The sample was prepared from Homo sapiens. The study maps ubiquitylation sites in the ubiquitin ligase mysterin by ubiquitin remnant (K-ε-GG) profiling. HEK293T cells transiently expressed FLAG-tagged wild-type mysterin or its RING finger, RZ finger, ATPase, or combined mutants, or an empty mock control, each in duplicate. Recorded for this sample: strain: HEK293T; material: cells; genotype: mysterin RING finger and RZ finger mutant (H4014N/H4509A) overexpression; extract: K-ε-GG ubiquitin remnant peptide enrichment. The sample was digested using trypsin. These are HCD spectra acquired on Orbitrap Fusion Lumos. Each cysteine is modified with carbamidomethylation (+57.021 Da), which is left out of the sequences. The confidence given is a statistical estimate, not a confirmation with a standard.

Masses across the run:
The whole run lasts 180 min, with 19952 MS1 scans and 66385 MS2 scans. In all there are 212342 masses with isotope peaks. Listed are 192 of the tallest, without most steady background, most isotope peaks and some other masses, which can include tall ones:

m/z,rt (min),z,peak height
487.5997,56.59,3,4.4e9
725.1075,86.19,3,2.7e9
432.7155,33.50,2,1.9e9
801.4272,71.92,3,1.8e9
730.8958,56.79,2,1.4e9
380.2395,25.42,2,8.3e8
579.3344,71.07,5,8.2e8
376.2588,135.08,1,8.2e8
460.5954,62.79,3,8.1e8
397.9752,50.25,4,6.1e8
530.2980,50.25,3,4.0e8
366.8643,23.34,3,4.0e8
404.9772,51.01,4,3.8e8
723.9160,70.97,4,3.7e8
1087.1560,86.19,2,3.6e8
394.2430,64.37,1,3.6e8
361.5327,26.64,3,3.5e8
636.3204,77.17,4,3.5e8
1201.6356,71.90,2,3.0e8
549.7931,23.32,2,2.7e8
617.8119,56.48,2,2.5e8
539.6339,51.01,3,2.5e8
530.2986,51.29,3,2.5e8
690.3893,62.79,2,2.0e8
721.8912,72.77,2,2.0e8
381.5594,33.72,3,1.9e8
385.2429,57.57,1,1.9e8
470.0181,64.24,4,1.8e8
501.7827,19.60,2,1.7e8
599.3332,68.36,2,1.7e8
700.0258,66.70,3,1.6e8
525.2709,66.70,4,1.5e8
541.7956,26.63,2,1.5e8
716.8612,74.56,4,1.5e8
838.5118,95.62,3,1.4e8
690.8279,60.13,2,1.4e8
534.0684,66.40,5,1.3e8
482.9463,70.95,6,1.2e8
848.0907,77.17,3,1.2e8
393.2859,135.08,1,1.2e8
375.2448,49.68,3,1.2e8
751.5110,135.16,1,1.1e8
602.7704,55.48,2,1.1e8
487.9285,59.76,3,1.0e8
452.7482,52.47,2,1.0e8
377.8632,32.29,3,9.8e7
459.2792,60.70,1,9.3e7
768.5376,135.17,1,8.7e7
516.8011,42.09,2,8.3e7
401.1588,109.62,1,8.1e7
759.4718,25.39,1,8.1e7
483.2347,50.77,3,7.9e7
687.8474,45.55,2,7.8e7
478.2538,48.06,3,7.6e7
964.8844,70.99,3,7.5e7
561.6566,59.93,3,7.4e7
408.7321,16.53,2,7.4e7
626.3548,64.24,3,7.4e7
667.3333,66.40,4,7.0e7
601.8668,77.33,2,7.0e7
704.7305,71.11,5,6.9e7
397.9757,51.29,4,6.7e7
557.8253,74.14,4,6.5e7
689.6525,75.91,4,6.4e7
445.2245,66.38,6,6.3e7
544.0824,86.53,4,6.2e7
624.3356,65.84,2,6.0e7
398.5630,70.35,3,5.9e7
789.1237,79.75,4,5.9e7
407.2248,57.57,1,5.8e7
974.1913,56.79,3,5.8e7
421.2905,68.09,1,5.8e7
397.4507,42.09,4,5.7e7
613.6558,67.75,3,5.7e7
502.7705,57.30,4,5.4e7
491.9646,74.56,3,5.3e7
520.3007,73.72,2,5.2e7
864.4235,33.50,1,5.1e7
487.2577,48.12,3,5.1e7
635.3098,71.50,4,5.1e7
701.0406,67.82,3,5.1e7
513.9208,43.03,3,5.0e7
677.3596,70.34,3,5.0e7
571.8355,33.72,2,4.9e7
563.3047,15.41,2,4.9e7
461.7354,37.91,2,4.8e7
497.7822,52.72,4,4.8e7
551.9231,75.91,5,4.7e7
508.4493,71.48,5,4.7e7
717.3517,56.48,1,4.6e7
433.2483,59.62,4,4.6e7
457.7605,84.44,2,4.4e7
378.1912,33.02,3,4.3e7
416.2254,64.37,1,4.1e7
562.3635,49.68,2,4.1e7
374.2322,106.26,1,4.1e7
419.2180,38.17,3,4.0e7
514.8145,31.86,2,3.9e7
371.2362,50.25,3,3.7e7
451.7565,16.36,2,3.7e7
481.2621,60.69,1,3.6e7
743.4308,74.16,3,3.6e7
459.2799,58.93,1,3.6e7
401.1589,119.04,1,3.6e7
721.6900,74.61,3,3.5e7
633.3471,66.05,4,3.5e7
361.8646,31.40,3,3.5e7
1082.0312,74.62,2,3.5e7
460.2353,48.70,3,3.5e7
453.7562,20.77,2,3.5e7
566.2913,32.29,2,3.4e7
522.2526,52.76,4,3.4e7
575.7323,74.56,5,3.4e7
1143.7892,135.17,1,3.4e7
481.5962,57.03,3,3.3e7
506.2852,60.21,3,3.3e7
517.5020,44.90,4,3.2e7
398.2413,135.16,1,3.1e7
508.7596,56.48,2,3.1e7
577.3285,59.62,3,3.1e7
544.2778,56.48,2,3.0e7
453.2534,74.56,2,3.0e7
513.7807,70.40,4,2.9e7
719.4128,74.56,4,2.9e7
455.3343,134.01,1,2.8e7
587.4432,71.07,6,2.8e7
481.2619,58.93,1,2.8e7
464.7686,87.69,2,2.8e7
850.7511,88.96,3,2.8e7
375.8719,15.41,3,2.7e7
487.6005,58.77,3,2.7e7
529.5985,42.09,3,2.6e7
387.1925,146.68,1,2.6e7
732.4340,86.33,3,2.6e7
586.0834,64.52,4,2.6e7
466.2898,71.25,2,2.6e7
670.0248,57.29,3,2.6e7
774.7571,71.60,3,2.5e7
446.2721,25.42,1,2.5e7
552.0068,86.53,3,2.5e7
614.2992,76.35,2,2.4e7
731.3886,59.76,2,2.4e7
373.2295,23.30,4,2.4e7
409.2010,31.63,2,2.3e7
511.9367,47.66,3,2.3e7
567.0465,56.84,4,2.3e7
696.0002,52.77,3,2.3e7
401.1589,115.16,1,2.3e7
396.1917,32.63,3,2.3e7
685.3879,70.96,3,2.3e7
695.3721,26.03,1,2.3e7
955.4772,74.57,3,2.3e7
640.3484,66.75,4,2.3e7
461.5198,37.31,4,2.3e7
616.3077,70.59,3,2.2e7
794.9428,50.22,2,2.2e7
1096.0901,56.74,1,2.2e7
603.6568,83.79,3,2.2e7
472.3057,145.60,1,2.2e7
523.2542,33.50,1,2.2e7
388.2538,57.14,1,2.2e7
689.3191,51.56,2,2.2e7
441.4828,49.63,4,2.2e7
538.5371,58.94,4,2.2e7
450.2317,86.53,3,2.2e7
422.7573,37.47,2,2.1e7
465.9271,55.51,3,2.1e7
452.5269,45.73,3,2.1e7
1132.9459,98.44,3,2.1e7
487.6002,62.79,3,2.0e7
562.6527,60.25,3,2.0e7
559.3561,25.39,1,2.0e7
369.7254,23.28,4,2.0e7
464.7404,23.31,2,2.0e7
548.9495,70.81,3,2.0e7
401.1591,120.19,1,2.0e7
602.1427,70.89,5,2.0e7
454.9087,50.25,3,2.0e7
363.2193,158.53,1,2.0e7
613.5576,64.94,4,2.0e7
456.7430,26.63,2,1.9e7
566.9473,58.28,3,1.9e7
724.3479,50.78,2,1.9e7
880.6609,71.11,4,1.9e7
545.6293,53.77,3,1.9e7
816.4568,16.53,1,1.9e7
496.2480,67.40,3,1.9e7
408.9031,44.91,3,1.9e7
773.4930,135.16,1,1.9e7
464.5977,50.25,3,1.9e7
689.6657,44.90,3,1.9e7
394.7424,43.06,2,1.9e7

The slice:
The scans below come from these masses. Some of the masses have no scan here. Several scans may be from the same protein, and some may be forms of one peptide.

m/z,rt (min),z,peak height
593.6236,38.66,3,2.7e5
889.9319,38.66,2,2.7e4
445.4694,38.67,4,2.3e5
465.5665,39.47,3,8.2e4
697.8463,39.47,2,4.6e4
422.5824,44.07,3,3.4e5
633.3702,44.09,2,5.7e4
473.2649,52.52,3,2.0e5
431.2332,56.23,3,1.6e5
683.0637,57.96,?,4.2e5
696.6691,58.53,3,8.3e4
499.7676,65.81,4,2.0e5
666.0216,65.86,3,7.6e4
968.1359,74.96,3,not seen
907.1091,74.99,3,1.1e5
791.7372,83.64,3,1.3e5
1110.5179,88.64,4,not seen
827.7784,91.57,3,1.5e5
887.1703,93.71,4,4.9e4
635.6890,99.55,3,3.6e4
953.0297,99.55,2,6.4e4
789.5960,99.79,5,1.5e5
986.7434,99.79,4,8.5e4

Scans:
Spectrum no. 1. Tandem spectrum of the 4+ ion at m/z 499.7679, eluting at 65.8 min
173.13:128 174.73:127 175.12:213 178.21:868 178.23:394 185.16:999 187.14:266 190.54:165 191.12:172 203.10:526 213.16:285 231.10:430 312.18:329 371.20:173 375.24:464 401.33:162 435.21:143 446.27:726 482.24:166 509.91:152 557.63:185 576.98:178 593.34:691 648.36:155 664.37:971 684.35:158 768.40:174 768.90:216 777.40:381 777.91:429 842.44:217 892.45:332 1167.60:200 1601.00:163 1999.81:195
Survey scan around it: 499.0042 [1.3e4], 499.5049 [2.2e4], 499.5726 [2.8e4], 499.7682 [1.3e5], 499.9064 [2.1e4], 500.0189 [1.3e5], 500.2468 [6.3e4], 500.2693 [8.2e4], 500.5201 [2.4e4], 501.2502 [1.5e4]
Candidate peptides:
  VITEEEKNFK(gg)AFASLR (60%)
  VITEEEK(gg)NFKAFASLR (40%)
Too few site-determining ions to place the modification firmly.
Ion assignments (first sequence):
mz,ion
185.16,a2
664.37,y6
446.27,y4
593.34,y5
203.10,internal TE-CO
375.24,y3
231.10,internal TE
777.91,y12++ M+1
777.40,y12++
892.45,y14++
213.16,b2
768.90,y12-NH3++
175.12,y1
1167.60,y9
768.40,y12-H2O++
648.36,y10++

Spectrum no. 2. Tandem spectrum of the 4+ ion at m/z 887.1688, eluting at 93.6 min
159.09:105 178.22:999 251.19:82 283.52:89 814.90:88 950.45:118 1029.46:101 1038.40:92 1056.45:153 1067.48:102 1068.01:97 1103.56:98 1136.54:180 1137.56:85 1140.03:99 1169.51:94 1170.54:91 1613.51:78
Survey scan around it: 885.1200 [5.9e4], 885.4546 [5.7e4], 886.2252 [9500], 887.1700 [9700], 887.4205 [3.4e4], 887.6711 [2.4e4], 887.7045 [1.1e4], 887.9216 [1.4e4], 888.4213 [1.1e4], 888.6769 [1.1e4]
Candidate peptides:
  ASFSHDFTYLVSGSEDKYVYIWSTYHDLSK (60%)
Ion assignments:
mz,ion
1136.54,y9
1056.45,b9
950.45,y8
159.09,imm(W)
1067.48,b19++
1140.03,b20-H2O++
1169.51,b10

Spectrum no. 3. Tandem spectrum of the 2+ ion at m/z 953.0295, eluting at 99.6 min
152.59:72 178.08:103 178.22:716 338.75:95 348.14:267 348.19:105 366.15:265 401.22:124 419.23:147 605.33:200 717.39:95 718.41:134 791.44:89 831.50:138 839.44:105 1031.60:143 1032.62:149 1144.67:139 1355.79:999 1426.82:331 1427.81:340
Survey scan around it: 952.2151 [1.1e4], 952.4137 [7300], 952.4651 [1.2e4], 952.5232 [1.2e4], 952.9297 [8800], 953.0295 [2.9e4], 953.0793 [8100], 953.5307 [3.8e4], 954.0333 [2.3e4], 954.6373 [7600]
Candidate peptides:
  MSFIAPNLSIIIGASTAAK (90%)
Ion assignments:
mz,ion
1355.79,y14
1426.82,y15
348.14,b3-H2O
366.15,b3
605.33,y7
419.23,internal SFIA
1031.60,y11
1144.67,y12
831.50,y9
718.41,y8
348.19,internal SFI

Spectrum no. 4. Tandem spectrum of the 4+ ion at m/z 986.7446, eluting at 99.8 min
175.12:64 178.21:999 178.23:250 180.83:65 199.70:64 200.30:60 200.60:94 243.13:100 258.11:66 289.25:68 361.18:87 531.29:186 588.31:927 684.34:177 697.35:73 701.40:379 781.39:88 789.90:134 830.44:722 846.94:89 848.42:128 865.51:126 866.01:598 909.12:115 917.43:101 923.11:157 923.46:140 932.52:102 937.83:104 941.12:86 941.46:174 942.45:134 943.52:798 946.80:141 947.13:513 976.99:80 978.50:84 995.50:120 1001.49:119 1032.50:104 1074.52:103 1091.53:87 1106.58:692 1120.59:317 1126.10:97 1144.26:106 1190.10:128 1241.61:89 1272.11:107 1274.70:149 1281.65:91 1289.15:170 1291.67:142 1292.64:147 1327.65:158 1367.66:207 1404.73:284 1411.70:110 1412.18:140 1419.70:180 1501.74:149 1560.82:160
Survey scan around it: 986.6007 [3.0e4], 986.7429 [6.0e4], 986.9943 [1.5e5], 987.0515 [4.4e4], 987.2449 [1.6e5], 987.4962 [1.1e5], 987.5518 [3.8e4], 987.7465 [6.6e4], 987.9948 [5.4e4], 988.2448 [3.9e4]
Candidate peptides:
  CSSILLHGK(gg)EQPLDEELKDAFQNAYLELGGLGER (90%)
Ion assignments:
mz,ion
588.31,y6
943.52,y9
830.44,y8
1106.58,y10
701.40,y7
1367.66,b11
531.29,y5
1419.70,y13
684.34,b11++
1289.15,y23++
923.11,b23+++
1291.67,y12
946.80,b24+++
1032.50,b17++
243.13,internal EL
846.94,b14++
361.18,y3
Probable co-eluting peptide: ITVVGVGQVGMACAISILGK (2+, m/z 987.05): y9 932.52, y11 1120.59, y14 1404.73, y16 1560.82

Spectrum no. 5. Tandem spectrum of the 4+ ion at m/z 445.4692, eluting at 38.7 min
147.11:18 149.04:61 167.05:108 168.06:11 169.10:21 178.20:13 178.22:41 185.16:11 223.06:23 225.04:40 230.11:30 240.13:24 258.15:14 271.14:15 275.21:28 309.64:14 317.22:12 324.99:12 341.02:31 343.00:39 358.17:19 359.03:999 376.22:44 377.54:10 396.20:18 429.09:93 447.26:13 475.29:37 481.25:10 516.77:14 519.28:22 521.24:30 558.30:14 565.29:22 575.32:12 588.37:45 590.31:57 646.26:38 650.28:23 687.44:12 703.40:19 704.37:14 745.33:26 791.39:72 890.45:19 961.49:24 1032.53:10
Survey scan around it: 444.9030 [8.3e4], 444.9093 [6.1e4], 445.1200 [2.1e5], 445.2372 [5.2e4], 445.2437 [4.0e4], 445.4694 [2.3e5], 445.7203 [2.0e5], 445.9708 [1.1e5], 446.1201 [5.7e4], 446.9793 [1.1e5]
Candidate peptides:
  DK(gg)YEPAAVSEQGDKK (99%)
Ion assignments:
mz,ion
791.39,y7
521.24,b3
275.21,y2
961.49,y9
650.28,b4
565.29,y11++
358.17,b2
890.45,y8
147.11,y1
396.20,y7++
558.30,y5-NH3
516.77,y10++
447.26,y4
575.32,y5
481.25,y9++
1032.53,y10

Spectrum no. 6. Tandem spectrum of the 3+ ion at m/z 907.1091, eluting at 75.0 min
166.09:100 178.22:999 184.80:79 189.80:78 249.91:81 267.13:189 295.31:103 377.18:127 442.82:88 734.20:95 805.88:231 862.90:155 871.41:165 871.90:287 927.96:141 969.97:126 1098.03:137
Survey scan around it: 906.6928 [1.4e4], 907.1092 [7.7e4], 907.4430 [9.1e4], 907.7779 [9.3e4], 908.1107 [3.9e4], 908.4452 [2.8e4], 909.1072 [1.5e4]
Candidate peptides:
  QK(gg)VMNHVNSGCQLMLTQQLQTF (60%)
Ion assignments:
mz,ion
805.88,b13++
267.13,y2
871.41,b14++
862.90,b14-NH3++
927.96,b15++
1098.03,b18-NH3++
377.18,y3-H2O
166.09,y1

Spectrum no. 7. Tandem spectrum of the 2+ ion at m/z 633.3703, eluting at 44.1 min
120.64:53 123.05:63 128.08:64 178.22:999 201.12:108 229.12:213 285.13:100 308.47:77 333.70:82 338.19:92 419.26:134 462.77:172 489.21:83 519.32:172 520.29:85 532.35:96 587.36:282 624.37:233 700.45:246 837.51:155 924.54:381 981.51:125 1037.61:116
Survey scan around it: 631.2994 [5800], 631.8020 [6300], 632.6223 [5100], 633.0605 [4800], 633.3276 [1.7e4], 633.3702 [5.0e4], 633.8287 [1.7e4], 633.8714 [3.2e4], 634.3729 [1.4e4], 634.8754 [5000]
Candidate peptides:
  EVISHIGK(gg)LR (99%)
Ion assignments:
mz,ion
924.54,y7
587.36,y4
700.45,y5
624.37,precursor-H2O++
229.12,b2
462.77,y7++
519.32,y8++
837.51,y6
419.26,y6++
1037.61,y8
201.12,a2

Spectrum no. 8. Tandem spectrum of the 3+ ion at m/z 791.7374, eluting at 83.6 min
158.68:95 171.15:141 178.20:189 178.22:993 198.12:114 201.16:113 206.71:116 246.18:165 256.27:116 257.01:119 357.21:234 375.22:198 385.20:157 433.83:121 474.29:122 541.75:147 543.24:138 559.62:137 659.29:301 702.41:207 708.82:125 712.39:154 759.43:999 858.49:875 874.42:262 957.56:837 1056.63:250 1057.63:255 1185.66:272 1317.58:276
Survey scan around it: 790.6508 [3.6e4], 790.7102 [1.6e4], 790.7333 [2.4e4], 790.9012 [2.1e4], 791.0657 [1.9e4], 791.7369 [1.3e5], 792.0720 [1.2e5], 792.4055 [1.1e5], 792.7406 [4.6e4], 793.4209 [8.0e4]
Candidate peptides:
  NGEK(gg)MSINAEEVVVGDLVEVK (99%)
Ion assignments:
mz,ion
759.43,y7
858.49,y8
957.56,y9
659.29,b11++
1317.58,b11
1185.66,y11
874.42,b7
1057.63,y10 M+1
1056.63,y10
357.21,y3-H2O
702.41,y6
375.22,y3
246.18,y2
543.24,b4
708.82,b12++
474.29,y4

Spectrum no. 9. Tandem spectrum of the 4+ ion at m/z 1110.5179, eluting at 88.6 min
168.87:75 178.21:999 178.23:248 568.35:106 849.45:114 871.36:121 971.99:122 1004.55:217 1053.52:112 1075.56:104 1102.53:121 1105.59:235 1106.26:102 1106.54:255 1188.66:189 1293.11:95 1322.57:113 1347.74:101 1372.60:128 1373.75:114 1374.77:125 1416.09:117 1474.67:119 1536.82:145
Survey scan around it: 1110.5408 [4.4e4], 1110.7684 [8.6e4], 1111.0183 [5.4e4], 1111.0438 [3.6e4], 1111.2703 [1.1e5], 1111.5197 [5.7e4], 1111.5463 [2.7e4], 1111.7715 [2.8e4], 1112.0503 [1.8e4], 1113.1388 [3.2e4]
Candidate peptides:
  MTVAHMWFDNQIHEADTTENQSGVSFDK(gg)TSATWLALSR (60%)
Ion assignments:
mz,ion
1004.55,y9
1474.67,b12
1322.57,b23++
1106.26,precursor-NH3++++
1347.74,y11

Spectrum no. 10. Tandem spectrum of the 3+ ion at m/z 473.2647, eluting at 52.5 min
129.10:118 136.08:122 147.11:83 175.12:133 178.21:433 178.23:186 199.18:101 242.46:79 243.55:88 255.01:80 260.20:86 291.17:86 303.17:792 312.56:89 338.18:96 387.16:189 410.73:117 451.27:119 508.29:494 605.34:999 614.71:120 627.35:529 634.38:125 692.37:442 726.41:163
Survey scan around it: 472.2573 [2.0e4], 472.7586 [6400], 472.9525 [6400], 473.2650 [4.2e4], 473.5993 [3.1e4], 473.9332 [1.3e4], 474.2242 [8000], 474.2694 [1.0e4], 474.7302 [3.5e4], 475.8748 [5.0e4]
Candidate peptides:
  K(gg)AIEAVSPGLYR (99%)
Ion assignments:
mz,ion
605.34,y5
303.17,y5++
627.35,b5
508.29,y4
692.37,y6
726.41,b6
175.12,y1
136.08,imm(Y)
451.27,y3
338.18,y2

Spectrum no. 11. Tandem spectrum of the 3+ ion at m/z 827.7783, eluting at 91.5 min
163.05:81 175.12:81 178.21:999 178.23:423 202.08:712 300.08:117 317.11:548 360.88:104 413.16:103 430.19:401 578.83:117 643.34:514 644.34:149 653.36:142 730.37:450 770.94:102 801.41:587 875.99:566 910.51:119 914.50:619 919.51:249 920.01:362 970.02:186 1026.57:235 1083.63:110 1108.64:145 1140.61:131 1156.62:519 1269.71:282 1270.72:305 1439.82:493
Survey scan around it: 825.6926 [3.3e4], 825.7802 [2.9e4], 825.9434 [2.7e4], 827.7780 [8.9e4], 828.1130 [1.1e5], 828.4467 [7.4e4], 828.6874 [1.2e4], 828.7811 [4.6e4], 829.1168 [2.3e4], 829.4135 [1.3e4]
Candidate peptides:
  NSDLLTSPDVGLLK(gg)LASPELER (99%)
Ion assignments:
mz,ion
202.08,b2
914.50,y8
801.41,y7
875.99,y15++
317.11,b3
1156.62,y9
643.34,y5
1439.82,y12
730.37,y6
430.19,b4
920.01,b17++
1269.71,y10
919.51,y16++
1026.57,y18++
970.02,y17++
644.34,b6
1140.61,y20++
910.51,y16-H2O++
578.83,y9++
300.08,b3-NH3
413.16,b4-NH3
175.12,y1

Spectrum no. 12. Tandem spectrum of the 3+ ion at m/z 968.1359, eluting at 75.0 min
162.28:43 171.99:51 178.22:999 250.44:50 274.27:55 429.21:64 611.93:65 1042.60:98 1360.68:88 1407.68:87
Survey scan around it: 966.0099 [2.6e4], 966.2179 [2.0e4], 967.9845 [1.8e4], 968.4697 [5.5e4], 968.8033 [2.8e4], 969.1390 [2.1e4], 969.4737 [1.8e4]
Candidate peptides:
  DAK(gg)ACVVHGSDLKDMTSEQLDDILK (50%)
  DAKACVVHGSDLK(gg)DMTSEQLDDILK (10%)
Too few site-determining ions to place the modification firmly.
Ion assignments (first sequence):
mz,ion
1407.68,y12
429.21,b3

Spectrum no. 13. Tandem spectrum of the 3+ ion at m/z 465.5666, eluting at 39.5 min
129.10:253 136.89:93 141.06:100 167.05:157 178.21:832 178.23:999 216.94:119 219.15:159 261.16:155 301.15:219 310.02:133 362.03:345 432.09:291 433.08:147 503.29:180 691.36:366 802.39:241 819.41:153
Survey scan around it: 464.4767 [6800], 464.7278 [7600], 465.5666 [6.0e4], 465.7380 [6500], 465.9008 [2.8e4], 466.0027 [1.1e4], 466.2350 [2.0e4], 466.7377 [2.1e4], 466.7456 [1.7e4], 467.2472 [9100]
Candidate peptides:
  NSVFQQGMK(gg)NK (98%)
Ion assignments:
mz,ion
691.36,y5
129.10,y1-H2O
802.39,y6-NH3
301.15,b3
503.29,y3
261.16,y2
819.41,y6

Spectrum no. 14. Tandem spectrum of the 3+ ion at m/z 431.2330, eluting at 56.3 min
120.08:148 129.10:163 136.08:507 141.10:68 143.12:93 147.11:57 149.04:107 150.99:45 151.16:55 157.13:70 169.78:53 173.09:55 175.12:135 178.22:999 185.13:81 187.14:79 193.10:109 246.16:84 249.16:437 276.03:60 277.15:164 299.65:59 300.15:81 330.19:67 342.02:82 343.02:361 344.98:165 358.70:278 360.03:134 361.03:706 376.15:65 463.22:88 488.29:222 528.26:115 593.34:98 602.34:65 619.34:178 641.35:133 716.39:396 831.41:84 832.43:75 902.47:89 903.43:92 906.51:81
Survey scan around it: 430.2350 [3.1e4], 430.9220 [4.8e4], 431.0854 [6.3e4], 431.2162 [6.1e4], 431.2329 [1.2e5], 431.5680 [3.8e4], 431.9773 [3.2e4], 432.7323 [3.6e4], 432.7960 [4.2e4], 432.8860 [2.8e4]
Candidate peptides:
  LYLADPMK(gg)AR (99%)
Ion assignments:
mz,ion
136.08,imm(Y)
249.16,a2
716.39,y5
358.70,y5++
488.29,y3
619.34,y4
277.15,b2
175.12,y1
463.22,internal YLAD
831.41,y6
246.16,y2

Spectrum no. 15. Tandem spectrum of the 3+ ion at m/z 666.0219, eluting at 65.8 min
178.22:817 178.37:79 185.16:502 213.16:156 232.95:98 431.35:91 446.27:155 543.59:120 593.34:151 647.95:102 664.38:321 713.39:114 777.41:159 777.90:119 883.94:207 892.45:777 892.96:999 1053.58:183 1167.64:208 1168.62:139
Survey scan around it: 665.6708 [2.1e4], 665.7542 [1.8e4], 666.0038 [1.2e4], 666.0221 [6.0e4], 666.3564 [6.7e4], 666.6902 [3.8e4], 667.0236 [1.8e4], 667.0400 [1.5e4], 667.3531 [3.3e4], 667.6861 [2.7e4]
Candidate peptides:
  VITEEEKNFK(gg)AFASLR (65%)
  VITEEEK(gg)NFKAFASLR (25%)
Too few site-determining ions to place the modification firmly.
Ion assignments (first sequence):
mz,ion
892.96,y14++ M+1
892.45,y14++
185.16,a2
664.38,y6
1167.64,y9
883.94,y14-NH3++
1053.58,y8
777.41,y12++
213.16,b2
446.27,y4
593.34,y5

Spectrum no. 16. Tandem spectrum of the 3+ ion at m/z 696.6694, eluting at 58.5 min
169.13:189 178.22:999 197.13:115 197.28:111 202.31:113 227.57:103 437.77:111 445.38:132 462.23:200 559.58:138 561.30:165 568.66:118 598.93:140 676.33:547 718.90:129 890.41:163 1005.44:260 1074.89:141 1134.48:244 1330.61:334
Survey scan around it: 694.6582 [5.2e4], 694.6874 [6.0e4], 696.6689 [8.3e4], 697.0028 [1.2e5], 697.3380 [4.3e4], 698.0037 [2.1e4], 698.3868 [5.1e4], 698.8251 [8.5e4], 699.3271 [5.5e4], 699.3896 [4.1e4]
Candidate peptides:
  MPVSTK(gg)PVEDDVDVASER (90%)
Ion assignments:
mz,ion
676.33,y6
1330.61,y12
1005.44,y9
1134.48,y10
462.23,y4
561.30,y5
890.41,y8

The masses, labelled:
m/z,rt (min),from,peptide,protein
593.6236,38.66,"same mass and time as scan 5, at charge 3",DK(gg)YEPAAVSEQGDKK,ATP1A1
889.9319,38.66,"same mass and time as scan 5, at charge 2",DK(gg)YEPAAVSEQGDKK,ATP1A1
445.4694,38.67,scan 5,DK(gg)YEPAAVSEQGDKK,ATP1A1
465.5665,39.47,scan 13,NSVFQQGMK(gg)NK,ATP1A1 (or a close relative)
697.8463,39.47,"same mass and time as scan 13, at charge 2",NSVFQQGMK(gg)NK,ATP1A1 (or a close relative)
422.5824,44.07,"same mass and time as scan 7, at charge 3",EVISHIGK(gg)LR,STX18
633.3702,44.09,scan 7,EVISHIGK(gg)LR,STX18
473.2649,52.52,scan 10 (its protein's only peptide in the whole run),K(gg)AIEAVSPGLYR,ATP7A (rests on one peptide)
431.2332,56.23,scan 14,LYLADPMK(gg)AR,SRP9
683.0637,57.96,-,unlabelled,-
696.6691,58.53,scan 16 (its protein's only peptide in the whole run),MPVSTK(gg)PVEDDVDVASER,ABCA2 (rests on one peptide)
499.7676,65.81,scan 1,VITEEEKNFK(gg)AFASLR (site uncertain),RPL13
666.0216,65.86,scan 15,VITEEEKNFK(gg)AFASLR (site uncertain),RPL13
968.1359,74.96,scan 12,DAK(gg)ACVVHGSDLKDMTSEQLDDILK (uncertain),"ATP1A1, if the peptide is right"
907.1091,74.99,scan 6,QK(gg)VMNHVNSGCQLMLTQQLQTF (uncertain),"JUN, if the peptide is right"
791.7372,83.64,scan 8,NGEK(gg)MSINAEEVVVGDLVEVK,ATP1A1
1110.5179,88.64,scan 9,MTVAHMWFDNQIHEADTTENQSGVSFDK(gg)TSATWLALSR (uncertain),"ATP1A1, if the peptide is right"
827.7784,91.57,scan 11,NSDLLTSPDVGLLK(gg)LASPELER,JUN
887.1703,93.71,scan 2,ASFSHDFTYLVSGSEDKYVYIWSTYHDLSK (uncertain),"WDR44, if the peptide is right"
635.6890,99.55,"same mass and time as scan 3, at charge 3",MSFIAPNLSIIIGASTAAK,PRPF31
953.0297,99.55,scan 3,MSFIAPNLSIIIGASTAAK,PRPF31
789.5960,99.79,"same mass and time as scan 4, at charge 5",CSSILLHGK(gg)EQPLDEELKDAFQNAYLELGGLGER,ATP1A1
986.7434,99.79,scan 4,CSSILLHGK(gg)EQPLDEELKDAFQNAYLELGGLGER,ATP1A1

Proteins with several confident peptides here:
- Scans 4, 5, 8 and 13: 4 peptides of Sodium/potassium-transporting ATPase subunit alpha-1 (ATP1A1, P05023). These scans cover residues 8-22, 174-194, 518-551 and 942-952 of its 1023 residues. 1 of the peptides could also come from a close relative. Scans 9 and 12 may belong here too.